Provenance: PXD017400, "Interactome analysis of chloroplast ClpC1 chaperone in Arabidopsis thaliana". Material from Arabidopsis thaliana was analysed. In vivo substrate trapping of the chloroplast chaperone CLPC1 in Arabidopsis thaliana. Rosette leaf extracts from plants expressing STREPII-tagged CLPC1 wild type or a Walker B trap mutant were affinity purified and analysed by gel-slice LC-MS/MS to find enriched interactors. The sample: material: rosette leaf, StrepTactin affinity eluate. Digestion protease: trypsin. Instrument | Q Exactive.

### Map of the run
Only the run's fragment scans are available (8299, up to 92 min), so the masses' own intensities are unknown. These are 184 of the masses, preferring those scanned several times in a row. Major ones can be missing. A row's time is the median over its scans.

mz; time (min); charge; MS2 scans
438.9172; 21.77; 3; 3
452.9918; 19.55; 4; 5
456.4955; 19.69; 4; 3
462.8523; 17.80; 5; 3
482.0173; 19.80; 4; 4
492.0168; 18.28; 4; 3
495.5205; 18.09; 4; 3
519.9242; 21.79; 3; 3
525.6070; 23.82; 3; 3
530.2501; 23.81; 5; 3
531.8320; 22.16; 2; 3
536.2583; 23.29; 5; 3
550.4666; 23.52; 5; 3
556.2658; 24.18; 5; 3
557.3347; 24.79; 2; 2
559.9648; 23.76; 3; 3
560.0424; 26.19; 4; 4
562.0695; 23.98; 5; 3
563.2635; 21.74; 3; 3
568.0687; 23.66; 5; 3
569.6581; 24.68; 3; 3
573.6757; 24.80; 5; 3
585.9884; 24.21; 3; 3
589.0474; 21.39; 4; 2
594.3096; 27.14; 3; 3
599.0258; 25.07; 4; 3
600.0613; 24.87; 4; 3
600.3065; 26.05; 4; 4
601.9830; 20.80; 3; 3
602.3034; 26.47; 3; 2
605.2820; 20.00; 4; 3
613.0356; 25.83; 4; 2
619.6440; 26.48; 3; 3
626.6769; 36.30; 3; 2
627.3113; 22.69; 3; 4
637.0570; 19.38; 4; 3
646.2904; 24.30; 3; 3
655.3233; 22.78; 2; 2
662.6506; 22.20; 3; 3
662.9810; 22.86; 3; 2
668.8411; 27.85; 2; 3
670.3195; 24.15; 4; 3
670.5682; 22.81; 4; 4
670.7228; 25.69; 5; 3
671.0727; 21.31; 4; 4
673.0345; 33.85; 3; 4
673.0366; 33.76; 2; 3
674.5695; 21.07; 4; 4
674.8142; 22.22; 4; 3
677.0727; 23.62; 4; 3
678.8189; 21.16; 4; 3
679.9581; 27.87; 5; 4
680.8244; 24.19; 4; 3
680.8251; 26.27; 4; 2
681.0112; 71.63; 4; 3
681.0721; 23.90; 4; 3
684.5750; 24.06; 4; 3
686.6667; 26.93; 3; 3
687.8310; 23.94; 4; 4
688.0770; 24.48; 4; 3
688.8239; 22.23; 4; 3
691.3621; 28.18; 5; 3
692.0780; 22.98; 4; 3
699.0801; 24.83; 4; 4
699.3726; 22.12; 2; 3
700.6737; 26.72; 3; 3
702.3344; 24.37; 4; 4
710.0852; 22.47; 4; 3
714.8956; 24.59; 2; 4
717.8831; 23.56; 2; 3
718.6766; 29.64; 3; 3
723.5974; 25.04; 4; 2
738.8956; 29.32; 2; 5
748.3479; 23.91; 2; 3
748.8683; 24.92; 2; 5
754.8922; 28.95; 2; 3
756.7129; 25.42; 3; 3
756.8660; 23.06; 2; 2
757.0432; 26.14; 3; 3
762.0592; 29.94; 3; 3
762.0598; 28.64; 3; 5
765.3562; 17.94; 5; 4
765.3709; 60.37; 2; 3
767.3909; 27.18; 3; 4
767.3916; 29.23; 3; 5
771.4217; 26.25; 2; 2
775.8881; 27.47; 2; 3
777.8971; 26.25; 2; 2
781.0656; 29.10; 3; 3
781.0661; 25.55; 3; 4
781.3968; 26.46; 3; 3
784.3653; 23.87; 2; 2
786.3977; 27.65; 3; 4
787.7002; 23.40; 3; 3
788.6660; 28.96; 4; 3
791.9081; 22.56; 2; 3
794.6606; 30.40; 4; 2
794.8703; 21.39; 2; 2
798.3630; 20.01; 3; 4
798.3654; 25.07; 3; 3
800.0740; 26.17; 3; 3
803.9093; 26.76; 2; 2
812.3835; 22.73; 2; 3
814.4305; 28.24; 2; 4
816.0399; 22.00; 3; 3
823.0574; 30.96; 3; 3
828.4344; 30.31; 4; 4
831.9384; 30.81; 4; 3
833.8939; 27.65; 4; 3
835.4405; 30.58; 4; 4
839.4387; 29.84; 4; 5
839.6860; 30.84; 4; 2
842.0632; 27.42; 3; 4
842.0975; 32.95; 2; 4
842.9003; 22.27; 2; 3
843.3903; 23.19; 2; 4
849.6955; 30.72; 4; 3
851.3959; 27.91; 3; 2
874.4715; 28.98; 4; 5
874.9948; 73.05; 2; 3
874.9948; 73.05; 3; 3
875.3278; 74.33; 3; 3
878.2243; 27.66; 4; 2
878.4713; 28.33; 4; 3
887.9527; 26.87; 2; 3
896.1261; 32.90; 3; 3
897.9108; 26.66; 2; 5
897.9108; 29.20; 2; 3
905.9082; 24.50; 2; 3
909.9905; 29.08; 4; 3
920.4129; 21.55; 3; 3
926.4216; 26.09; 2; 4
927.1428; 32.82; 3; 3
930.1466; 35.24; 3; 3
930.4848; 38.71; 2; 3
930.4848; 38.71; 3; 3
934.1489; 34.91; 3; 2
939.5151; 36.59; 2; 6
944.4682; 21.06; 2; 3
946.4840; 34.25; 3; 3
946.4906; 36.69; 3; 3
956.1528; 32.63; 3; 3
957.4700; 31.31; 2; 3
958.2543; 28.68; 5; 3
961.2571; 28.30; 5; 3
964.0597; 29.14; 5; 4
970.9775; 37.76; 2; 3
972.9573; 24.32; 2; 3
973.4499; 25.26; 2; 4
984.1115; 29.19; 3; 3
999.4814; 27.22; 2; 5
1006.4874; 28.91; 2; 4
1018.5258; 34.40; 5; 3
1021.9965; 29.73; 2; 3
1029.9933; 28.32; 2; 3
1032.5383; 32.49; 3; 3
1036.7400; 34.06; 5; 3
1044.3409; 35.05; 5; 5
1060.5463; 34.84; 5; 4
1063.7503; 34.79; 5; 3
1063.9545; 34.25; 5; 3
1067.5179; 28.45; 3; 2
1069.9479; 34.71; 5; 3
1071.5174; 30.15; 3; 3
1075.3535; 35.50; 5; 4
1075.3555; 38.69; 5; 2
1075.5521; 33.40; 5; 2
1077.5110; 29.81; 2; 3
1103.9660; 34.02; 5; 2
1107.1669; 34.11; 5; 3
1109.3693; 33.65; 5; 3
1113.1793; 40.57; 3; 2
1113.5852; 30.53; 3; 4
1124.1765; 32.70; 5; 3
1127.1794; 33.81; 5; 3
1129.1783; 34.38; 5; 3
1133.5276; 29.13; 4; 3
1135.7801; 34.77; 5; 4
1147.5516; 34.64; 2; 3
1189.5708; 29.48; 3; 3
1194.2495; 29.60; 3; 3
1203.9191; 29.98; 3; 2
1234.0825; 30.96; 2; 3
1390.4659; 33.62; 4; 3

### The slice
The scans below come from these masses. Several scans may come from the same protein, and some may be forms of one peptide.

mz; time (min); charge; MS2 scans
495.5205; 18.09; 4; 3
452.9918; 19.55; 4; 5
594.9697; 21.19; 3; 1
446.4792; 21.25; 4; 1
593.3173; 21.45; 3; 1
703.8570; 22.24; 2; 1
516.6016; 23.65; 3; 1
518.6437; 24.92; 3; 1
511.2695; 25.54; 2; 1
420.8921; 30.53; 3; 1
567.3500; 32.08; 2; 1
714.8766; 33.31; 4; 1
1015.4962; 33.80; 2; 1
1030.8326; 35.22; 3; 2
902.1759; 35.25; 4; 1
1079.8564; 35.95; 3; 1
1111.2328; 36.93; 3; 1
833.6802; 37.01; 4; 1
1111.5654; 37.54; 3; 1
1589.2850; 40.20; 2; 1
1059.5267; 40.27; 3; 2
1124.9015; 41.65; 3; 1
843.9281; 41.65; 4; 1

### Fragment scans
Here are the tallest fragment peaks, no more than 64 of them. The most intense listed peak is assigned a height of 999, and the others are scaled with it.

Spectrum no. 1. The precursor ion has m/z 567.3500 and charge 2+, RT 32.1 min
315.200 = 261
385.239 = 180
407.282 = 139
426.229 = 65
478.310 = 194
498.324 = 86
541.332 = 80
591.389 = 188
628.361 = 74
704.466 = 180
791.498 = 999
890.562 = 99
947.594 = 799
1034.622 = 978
ID: VSGVSLLALFK
Confidence: 0.99
Protein: Small ribosomal subunit protein uS12z (RPS23A, Q9SF35) (or a close relative)
Assigned peaks:
y4 478.310
y5 591.389
y6 704.466
y7 791.498
y8 890.562
y9 947.594
y10 1034.622

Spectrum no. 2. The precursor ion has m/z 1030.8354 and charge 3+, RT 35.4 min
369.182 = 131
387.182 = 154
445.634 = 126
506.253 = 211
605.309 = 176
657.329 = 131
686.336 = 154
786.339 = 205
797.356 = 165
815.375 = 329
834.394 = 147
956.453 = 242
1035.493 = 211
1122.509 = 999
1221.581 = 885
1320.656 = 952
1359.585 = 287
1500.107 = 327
ID: AESVVEAEPETTDIEAVVVSDVSEVTEEK
Confidence: 0.90
Protein: Large ribosomal subunit protein bL21c (RPL21, P51412)
Assigned peaks:
y4 506.253
y5 605.309
y9 1035.493
y10 1122.509
y11 1221.581
y12 1320.656
b4 387.182
b7 686.336
b8 815.375
b4-18 369.182
b8-18 797.356

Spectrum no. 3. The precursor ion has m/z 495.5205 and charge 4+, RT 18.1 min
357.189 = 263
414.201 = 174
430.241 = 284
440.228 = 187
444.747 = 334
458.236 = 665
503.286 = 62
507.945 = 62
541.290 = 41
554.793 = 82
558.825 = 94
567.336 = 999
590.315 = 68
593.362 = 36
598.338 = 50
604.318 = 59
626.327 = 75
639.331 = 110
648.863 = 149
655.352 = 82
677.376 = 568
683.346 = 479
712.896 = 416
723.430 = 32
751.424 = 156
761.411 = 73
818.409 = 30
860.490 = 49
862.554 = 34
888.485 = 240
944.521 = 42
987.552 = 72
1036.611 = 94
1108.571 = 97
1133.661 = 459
ID: RAETPAGYPC[+71.0371]IRPIHVK
Confidence: 0.80
Protein: Germin-like protein subfamily 3 member 1 (GLP1, P94040), if the peptide is right
Assigned peaks:
y7 862.554
y8 1036.611
y9 1133.661
y9^2 567.336
y10^2 648.863
y11^2 677.376
y12^2 712.896
y13^2 761.411
y13^3 507.945
b3 357.189
b4 458.236
b6 626.327
b7 683.346
y9-17^2 558.825
b4-18 440.228
a4 430.241
a7 655.352
int(PC[+71.0371]IR) 541.290
int(PC[+71.0371]IRPI) 751.424

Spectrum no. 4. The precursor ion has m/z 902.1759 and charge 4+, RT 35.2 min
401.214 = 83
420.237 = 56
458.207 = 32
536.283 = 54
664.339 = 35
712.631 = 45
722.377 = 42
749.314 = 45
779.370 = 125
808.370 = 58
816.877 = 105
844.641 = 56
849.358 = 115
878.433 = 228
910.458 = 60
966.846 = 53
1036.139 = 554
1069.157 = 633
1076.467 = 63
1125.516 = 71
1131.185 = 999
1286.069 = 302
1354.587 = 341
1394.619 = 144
ID: TLWVGDLLHWMDETYLHTC[+57.0215]FSHTNEVSSVK
Confidence: 0.90
Protein: Polyadenylate-binding protein RBP47A (RBP47A, F4I3B3)
Assigned peaks:
y4 420.237
y12 1394.619
y14^2 816.877
y21^2 1286.069
y22^2 1354.587
y26^3 1036.139
y27^3 1069.157
y28^3 1131.185
b3 401.214
y14-17^2 808.370

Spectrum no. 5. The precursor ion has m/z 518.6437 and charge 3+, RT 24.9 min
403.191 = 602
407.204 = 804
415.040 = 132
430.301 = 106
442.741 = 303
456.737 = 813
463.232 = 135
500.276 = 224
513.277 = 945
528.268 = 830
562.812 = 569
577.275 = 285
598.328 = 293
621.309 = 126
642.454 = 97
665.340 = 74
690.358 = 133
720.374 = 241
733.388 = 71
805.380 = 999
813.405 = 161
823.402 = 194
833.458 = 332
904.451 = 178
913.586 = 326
ID: RYAHIGDVIVAVIK
Confidence: 0.99
Protein: Large ribosomal subunit protein uL14c (rpl14, P56792)
Assigned peaks:
y4 430.301
y6 642.454
b4 528.268
b7 813.405
b7^2 407.204
b8^2 456.737
b9^2 513.277
b10^2 562.812
b11^2 598.328

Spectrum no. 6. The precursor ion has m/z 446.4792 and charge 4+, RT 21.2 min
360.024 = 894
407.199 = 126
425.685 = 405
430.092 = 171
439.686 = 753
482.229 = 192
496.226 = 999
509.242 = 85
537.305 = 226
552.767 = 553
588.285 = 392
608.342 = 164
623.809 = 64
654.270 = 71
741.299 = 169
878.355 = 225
ID: SHLENC[+57.0215]HLLAAINYK
Confidence: 0.90
Protein: Large ribosomal subunit protein uL10c (RPL10, Q9FY50)
Assigned peaks:
y4 537.305
y5 608.342
b6 741.299
b7 878.355
b7^2 439.686
b8^2 496.226
b9^2 552.767
b10^2 588.285
b11^2 623.809
y3-17 407.199

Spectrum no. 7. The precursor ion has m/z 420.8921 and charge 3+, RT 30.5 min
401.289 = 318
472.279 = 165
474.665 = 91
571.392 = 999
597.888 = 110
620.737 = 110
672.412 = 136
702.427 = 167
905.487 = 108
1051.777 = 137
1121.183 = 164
ID: GAESDVMGLLLR
Confidence: 0.90
Protein: ATP-dependent Clp protease proteolytic subunit 4, chloroplastic (CLPP4, Q94B60)
Assigned peaks:
y3 401.289
y5 571.392
y6 702.427

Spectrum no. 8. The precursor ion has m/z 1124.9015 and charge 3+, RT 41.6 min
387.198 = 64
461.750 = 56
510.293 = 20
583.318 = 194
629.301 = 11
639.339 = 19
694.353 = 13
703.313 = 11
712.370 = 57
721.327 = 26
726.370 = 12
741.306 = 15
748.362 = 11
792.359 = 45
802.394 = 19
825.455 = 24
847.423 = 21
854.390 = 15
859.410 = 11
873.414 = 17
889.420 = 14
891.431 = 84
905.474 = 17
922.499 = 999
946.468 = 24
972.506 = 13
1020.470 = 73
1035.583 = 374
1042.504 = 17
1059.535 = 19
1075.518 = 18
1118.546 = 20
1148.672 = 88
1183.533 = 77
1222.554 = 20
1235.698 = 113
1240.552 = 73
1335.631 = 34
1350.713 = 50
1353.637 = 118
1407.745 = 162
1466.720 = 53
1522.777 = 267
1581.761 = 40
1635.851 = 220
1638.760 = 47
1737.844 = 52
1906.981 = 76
ID: YMSPIEAVEYGLIDGVIDGDSIIPLEPVPDR
Confidence: 0.99
Protein: ATP-dependent Clp protease proteolytic subunit 4, chloroplastic (CLPP4, Q94B60)
Assigned peaks:
y3 387.198
y5 583.318
y6 712.370
y7 825.455
y8 922.499
y8^2 461.750
y9 1035.583
y10 1148.672
y11 1235.698
y12 1350.713
y13 1407.745
y14 1522.777
y15 1635.851
y18 1906.981
b6 721.327
b7 792.359
b8 891.431
b9 1020.470
b10 1183.533
b11 1240.552
b12 1353.637
b13 1466.720
b14 1581.761
b15 1638.760
b16 1737.844
y6-18 694.353
y8-17 905.474
b6-18 703.313
b8-18 873.414
b11-18 1222.554
b12-18 1335.631
int(PIEAV) 510.293
int(PIEAVE) 639.339

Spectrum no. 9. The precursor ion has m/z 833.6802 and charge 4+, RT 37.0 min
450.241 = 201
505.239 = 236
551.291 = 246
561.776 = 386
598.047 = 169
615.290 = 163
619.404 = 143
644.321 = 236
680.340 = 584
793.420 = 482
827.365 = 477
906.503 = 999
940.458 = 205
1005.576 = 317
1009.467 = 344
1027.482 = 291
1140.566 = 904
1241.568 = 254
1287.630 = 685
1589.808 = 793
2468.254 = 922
ID: RASENGPDLSIFVGDLAPDVSDAVLLETFAGR
Confidence: 0.90
Protein: Polyadenylate-binding protein RBP47A (RBP47A, F4I3B3)
Assigned peaks:
y4 450.241
y5 551.291
y6 680.340
y7 793.420
y8 906.503
y9 1005.576
y15 1589.808
b6 615.290
b8 827.365
b9 940.458
b10 1027.482
b11 1140.566
b12 1287.630
b12^2 644.321
b10-18 1009.467
b10-18^2 505.239
b11-18^2 561.776

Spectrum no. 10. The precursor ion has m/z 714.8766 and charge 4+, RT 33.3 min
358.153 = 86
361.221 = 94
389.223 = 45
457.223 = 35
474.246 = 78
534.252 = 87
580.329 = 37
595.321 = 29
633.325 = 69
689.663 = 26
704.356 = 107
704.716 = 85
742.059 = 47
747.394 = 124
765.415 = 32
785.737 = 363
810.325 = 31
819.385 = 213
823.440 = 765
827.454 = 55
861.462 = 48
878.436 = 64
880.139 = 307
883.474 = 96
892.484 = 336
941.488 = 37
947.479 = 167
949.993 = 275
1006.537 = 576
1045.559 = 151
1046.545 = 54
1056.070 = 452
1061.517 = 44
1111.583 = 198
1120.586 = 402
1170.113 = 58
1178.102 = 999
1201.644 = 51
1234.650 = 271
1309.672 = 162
ID: AFGIIDEVIDERPLELVKDAVGNESK
Confidence: 0.90
Protein: ATP-dependent Clp protease proteolytic subunit 2, mitochondrial (CLPP2, Q9FN42)
Assigned peaks:
y5 534.252
y6 633.325
y7 704.356
y8 819.385
y9 947.479
y9^2 474.246
y10 1046.545
y11^2 580.329
y16^2 892.484
y16^3 595.321
y17^2 949.993
y18^2 1006.537
y19^2 1056.070
y20^2 1120.586
y20^3 747.394
y21^2 1178.102
y21^3 785.737
y22^2 1234.650
y22^3 823.440
y24^3 880.139
b4 389.223
b20^3 742.059
y16-18^2 883.474
y17-17^2 941.488
y20-18^2 1111.583
a4 361.221

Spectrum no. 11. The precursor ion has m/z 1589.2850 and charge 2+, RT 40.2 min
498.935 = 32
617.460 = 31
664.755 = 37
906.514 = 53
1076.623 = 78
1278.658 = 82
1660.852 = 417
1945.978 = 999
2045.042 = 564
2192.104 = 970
ID: ASEN[+0.9840]GPDLSIFVGDLAPDVSDAVLLETFAGR selected as M+1
Confidence: 0.60
Protein: Polyadenylate-binding protein RBP47A (RBP47A, F4I3B3), if the peptide is right
Assigned peaks:
y8 906.514
y10 1076.623
y12 1278.658
y16 1660.852
y19 1945.978
y20 2045.042
y21 2192.104

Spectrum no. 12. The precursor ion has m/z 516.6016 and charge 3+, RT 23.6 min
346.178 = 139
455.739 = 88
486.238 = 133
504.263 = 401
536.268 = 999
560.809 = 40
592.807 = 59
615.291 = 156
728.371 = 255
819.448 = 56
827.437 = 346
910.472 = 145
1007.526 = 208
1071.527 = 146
ID: YSLIPM[+15.9949]VIEHSSR
Confidence: 0.90
Lower-ranked matches: YSLIP[+15.9949]MVIEHSSR - 0.10
These differ only in where the modification sits.
Protein: ATP-dependent Clp protease proteolytic subunit 2, mitochondrial (CLPP2, Q9FN42)
Assigned peaks for the first candidate:
y4 486.238
y5 615.291
y6 728.371
y7 827.437
y9 1071.527
y9^2 536.268
y10^2 592.807
y8-64 910.472
y9-64 1007.526
y10-64^2 560.809
b3-18 346.178

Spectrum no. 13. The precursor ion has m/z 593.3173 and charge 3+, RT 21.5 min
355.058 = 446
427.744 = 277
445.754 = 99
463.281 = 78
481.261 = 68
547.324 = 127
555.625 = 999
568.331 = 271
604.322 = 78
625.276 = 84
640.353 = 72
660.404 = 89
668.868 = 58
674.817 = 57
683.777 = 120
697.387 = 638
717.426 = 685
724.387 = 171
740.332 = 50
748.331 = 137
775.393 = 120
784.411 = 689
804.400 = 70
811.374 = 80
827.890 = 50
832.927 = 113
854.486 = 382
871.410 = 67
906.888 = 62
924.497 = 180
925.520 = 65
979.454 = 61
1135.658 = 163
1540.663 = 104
ID: LPC[+71.0371]GGGSPLAHGLTTAVR
Confidence: 0.90
Protein: Magnesium-chelatase subunit ChlD, chloroplastic (CHLD, Q9SJE1)
Assigned peaks:
y5 547.324
y6 660.404
y7 717.426
y8 854.486
y8^2 427.744
y9 925.520
y11 1135.658
y11^2 568.331
y13^2 640.353
y14^2 668.868
y15^2 697.387
y16^2 784.411
y17^2 832.927
y17^3 555.625
b8 740.332
y16-18^2 775.393
b7-18 625.276

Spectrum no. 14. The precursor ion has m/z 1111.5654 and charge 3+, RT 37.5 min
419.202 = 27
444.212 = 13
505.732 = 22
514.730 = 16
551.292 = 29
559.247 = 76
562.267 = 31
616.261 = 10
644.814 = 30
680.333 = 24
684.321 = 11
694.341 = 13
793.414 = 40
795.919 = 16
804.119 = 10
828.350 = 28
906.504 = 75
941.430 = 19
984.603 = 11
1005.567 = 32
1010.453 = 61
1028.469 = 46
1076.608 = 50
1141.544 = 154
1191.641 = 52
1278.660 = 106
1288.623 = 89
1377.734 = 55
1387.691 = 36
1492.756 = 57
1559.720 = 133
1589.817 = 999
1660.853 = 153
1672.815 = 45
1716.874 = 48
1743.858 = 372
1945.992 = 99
Against scan 9, the neutral mass is about 0.98 Da heavier. Recurring here: scan 9's y5, y6, y7, y8, y9 and y15. Shifted by that mass: that scan's b6 to 616.261, b8 to 828.350, b9 to 941.430, b10 to 1028.469, b11 to 1141.544.
ID: RASEN[+0.9840]GPDLSIFVGDLAPDVSDAVLLETFAGR
Confidence: 0.90
Protein: Polyadenylate-binding protein RBP47A (RBP47A, F4I3B3)
Assigned peaks:
y5 551.292
y6 680.333
y7 793.414
y8 906.504
y9 1005.567
y10 1076.608
y11 1191.641
y12 1278.660
y13 1377.734
y14 1492.756
y15 1589.817
y16 1660.853
y19 1945.992
b4 444.212
b5 559.247
b6 616.261
b8 828.350
b9 941.430
b10 1028.469
b10^2 514.730
b11 1141.544
b12 1288.623
b12^2 644.814
b13 1387.691
b13^2 694.341
b15 1559.720
b16 1672.815
b17 1743.858
b10-18 1010.453
b10-18^2 505.732
b11-18^2 562.267

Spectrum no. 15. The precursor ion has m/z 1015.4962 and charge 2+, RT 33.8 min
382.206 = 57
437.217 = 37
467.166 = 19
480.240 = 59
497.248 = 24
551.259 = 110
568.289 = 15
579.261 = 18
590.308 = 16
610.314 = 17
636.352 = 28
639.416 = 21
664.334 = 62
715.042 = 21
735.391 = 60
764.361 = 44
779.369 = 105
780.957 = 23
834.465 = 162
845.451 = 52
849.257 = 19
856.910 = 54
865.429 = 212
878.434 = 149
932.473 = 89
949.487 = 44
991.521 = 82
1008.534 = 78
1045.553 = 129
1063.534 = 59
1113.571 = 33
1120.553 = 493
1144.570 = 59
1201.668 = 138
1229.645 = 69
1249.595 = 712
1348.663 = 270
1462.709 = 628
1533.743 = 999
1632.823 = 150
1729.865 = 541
ID: WNPVANVEGNDVWNFLR
Confidence: 0.99
Protein: 5'-adenylylsulfate reductase 1, chloroplastic (APR1, P92979) (or a close relative)
Assigned peaks:
y5 735.391
y6 834.465
y7 949.487
y8 1063.534
y9 1120.553
y10 1249.595
y11 1348.663
y12 1462.709
y13 1533.743
y14 1632.823
y15 1729.865
y15^2 865.429
b4 497.248
b5 568.289
y7-17 932.473
b5-17 551.259
b7-17 764.361
int(NPVA) 382.206
int(PVANVE) 610.314

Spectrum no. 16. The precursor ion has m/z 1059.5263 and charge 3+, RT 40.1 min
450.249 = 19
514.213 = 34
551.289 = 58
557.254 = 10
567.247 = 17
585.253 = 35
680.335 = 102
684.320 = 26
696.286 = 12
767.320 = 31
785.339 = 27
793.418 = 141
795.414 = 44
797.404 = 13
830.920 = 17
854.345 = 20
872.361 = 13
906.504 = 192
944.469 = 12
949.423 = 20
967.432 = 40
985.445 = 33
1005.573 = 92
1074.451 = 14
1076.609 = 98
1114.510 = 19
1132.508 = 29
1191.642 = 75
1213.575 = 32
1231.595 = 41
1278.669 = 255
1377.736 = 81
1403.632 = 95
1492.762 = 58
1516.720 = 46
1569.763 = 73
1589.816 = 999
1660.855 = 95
Against scan 14, the neutral mass is about 156.12 Da lighter. Shared peaks include that scan's y9, y10, y11, y12, y13, y14, y15 and y16. Shifted by that mass: that scan's b10 to 872.361 (b9 here), b11 to 985.445 (b10 here), b12 to 1132.508 (b11 here), b13 to 1231.595 (b12 here), b15 to 1403.632 (b14 here).
ID: ASEN[+0.9840]GPDLSIFVGDLAPDVSDAVLLETFAGR
Confidence: 0.85
Protein: Polyadenylate-binding protein RBP47A (RBP47A, F4I3B3)
Assigned peaks:
y4 450.249
y5 551.289
y6 680.335
y7 793.418
y8 906.504
y9 1005.573
y10 1076.609
y11 1191.642
y12 1278.669
y13 1377.736
y14 1492.762
y15 1589.816
y15^2 795.414
y16 1660.855
b8 785.339
b9 872.361
b10 985.445
b11 1132.508
b12 1231.595
b14 1403.632
b15 1516.720
b8-18 767.320
b9-18 854.345
b10-18 967.432
b11-18 1114.510
b12-18 1213.575
int(PDVSD) 514.213
int(PDVSDA) 585.253

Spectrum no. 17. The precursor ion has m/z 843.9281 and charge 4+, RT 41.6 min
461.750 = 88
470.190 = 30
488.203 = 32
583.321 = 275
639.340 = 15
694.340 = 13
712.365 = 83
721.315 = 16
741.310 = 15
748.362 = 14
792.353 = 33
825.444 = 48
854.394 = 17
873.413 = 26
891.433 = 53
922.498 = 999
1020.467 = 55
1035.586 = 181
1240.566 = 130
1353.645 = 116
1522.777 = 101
The same neutral mass as scan 8, in a different charge state and at about the same time. Recurring here: that scan's b12, y5, y6, y7, y8, y8^2, y9 and y14.
ID: YMSPIEAVEYGLIDGVIDGDSIIPLEPVPDR
Confidence: 0.90
Protein: ATP-dependent Clp protease proteolytic subunit 4, chloroplastic (CLPP4, Q94B60)
Assigned peaks:
y5 583.321
y6 712.365
y7 825.444
y8 922.498
y8^2 461.750
y9 1035.586
y14 1522.777
b6 721.315
b7 792.353
b8 891.433
b9 1020.467
b11 1240.566
b12 1353.645
y6-18 694.340
b8-18 873.413
int(PIEAVE) 639.340

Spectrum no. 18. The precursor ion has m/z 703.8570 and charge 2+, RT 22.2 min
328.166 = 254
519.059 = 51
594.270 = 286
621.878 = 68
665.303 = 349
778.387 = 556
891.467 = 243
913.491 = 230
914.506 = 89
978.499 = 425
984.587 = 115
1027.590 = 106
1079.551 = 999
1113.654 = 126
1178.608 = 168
ID: NNVTSIIAGC[+57.0215]TSR[+14.0157]
Confidence: 0.85
Protein: ATP-dependent Clp protease proteolytic subunit 4, chloroplastic (CLPP4, Q94B60)
Assigned peaks:
y5 594.270
y6 665.303
y7 778.387
y8 891.467
y9 978.499
y10 1079.551
y11 1178.608
b3 328.166

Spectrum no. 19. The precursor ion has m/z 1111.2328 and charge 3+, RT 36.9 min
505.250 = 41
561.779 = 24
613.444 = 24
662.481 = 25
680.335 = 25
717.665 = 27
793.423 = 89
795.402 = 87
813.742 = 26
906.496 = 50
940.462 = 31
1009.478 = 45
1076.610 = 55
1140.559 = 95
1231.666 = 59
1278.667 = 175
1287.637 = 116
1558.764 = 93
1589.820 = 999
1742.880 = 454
Same neutral mass as scan 9, in a different charge state and at about the same time. The peaks in common include scan 9's b9, b11, b12, y6, y7, y8 and y15.
ID: RASENGPDLSIFVGDLAPDVSDAVLLETFAGR
Confidence: 0.90
Protein: Polyadenylate-binding protein RBP47A (RBP47A, F4I3B3)
Assigned peaks:
y6 680.335
y7 793.423
y8 906.496
y10 1076.610
y12 1278.667
y15 1589.820
y15^2 795.402
b9 940.462
b11 1140.559
b12 1287.637
b15 1558.764
b17 1742.880
b10-18 1009.478
b11-18^2 561.779

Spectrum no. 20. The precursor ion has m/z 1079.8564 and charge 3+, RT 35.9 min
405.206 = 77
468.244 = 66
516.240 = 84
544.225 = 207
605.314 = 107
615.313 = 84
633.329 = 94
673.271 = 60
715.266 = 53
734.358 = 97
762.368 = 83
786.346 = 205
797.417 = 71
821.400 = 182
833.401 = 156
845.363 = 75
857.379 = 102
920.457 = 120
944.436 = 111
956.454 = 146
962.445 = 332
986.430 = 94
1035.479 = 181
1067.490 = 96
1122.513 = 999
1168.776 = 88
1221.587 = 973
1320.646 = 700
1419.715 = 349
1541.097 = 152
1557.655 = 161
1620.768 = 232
Compared with scan 2, the neutral mass is about 147.06 Da heavier. The peaks in common include scan 2's y5, y9, y10, y11 and y12. Moved by the same mass: that scan's b7 to 833.401 (b8 here), b8 to 962.445 (b9 here).
ID: FAESVVEAEPETTDIEAVVVSDVSEVTEEK
Confidence: 0.90
Protein: Large ribosomal subunit protein bL21c (RPL21, P51412)
Assigned peaks:
y3 405.206
y5 605.314
y6 734.358
y7 821.400
y8 920.457
y9 1035.479
y10 1122.513
y11 1221.587
y12 1320.646
y13 1419.715
b6 633.329
b7 762.368
b8 833.401
b9 962.445
b5-18 516.240
b6-18 615.313
b9-18 944.436
int(PETTD) 544.225

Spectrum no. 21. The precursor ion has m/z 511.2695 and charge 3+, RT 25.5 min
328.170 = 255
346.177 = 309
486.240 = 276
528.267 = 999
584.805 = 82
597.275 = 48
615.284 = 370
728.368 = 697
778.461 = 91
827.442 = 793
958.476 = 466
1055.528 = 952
Compared with scan 12, this peptide measures about 16.00 Da lighter. Shared peaks include scan 12's y4, y5, y6 and y7. Shifted by that mass, divided by the ion's charge: that scan's y9 to 1055.528, y9^2 to 528.267, y10^2 to 584.805.
ID: YSLIPMVIEHSSR
Confidence: 0.99
Protein: ATP-dependent Clp protease proteolytic subunit 2, mitochondrial (CLPP2, Q9FN42)
Assigned peaks:
y4 486.240
y5 615.284
y6 728.368
y7 827.442
y8 958.476
y9 1055.528
y9^2 528.267
y10^2 584.805
y5-18 597.275
b3-18 346.177
int(PMV) 328.170

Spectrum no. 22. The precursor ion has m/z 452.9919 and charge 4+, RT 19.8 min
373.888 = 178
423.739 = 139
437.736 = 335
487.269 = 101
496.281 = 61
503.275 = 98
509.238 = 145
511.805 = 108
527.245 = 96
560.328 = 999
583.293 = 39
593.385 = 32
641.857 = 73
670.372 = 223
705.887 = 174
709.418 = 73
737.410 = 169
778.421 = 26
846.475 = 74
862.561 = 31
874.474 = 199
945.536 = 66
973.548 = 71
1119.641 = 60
ID: AETPAGYPC[+57.0215]IRPIHVK
Confidence: 0.99
Protein: Germin-like protein subfamily 3 member 1 (GLP1, P94040)
Assigned peaks:
y5 593.385
y7 862.561
y8^2 511.805
y9 1119.641
y9^2 560.328
y9^3 373.888
y10^2 641.857
y11^2 670.372
y12^2 705.887
y13^3 503.275
b6 527.245
b6-18 509.238
int(PC[+57.0215]IRPI) 737.410

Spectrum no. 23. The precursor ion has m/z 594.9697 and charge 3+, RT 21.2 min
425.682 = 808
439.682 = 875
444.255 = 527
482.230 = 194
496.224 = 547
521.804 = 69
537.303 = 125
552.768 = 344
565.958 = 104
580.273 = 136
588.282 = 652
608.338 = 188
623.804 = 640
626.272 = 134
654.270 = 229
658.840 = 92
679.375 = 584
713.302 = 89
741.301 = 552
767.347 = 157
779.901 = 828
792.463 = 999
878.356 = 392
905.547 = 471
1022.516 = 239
Same neutral mass as scan 6, in a different charge state and at about the same time. Shared peaks include that scan's b7, b7^2, b8^2, b9^2, b10^2, b11^2, y4 and y5.
ID: SHLENC[+57.0215]HLLAAINYK
Confidence: 0.99
Protein: Large ribosomal subunit protein uL10c (RPL10, Q9FY50)
Assigned peaks:
y4 537.303
y5 608.338
y6 679.375
y7 792.463
y8 905.547
y9^2 521.804
y11^2 658.840
y13^2 779.901
y14^3 565.958
b6 741.301
b7 878.356
b7^2 439.682
b8^2 496.224
b9^2 552.768
b10^2 588.282
b11^2 623.804
a6 713.302

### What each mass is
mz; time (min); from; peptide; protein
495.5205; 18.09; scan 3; RAETPAGYPC[+71.0371]IRPIHVK (uncertain); GLP1, if the peptide is right
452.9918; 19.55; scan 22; AETPAGYPC[+57.0215]IRPIHVK; GLP1
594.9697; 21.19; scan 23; SHLENC[+57.0215]HLLAAINYK; RPL10
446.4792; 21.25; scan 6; SHLENC[+57.0215]HLLAAINYK; RPL10
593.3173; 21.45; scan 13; LPC[+71.0371]GGGSPLAHGLTTAVR; CHLD
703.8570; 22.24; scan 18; NNVTSIIAGC[+57.0215]TSR[+14.0157]; CLPP4
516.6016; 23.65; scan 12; YSLIPM[+15.9949]VIEHSSR (site uncertain); CLPP2
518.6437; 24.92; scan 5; RYAHIGDVIVAVIK; rpl14
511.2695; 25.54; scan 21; YSLIPMVIEHSSR; CLPP2
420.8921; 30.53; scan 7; GAESDVMGLLLR; CLPP4
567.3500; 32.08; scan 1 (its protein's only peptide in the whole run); VSGVSLLALFK; RPS23A (or a close relative) (rests on one peptide)
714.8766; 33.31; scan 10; AFGIIDEVIDERPLELVKDAVGNESK; CLPP2
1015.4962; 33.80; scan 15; WNPVANVEGNDVWNFLR; APR1 (or a close relative)
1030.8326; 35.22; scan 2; AESVVEAEPETTDIEAVVVSDVSEVTEEK; RPL21
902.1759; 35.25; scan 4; TLWVGDLLHWMDETYLHTC[+57.0215]FSHTNEVSSVK; RBP47A
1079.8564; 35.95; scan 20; FAESVVEAEPETTDIEAVVVSDVSEVTEEK; RPL21
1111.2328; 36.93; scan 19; RASENGPDLSIFVGDLAPDVSDAVLLETFAGR; RBP47A
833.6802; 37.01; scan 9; RASENGPDLSIFVGDLAPDVSDAVLLETFAGR; RBP47A
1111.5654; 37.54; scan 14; RASEN[+0.9840]GPDLSIFVGDLAPDVSDAVLLETFAGR; RBP47A
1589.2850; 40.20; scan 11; ASEN[+0.9840]GPDLSIFVGDLAPDVSDAVLLETFAGR selected as M+1 (uncertain); RBP47A, if the peptide is right
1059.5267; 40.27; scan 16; ASEN[+0.9840]GPDLSIFVGDLAPDVSDAVLLETFAGR; RBP47A
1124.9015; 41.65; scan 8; YMSPIEAVEYGLIDGVIDGDSIIPLEPVPDR; CLPP4
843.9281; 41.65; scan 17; YMSPIEAVEYGLIDGVIDGDSIIPLEPVPDR; CLPP4

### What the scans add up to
- Scans 2 and 20: 2 peptides of Large ribosomal subunit protein bL21c (RPL21, P51412). These scans cover residues 65-94 of its 220 residues.
- Scans 4, 9, 14, 16 and 19: 3 peptides of Polyadenylate-binding protein RBP47A (RBP47A, F4I3B3). These scans cover residues 120-149 and 205-236 of its 445 residues. Scan 11 may belong here too.
- Scans 7, 8, 17 and 18: 3 peptides of ATP-dependent Clp protease proteolytic subunit 4, chloroplastic (CLPP4, Q94B60). These scans cover residues 75-86, 208-220 and 234-264 of its 292 residues.
- Scans 10, 12 and 21: 2 peptides of ATP-dependent Clp protease proteolytic subunit 2, mitochondrial (CLPP2, Q9FN42). These scans cover residues 30-42 and 211-236 of its 241 residues.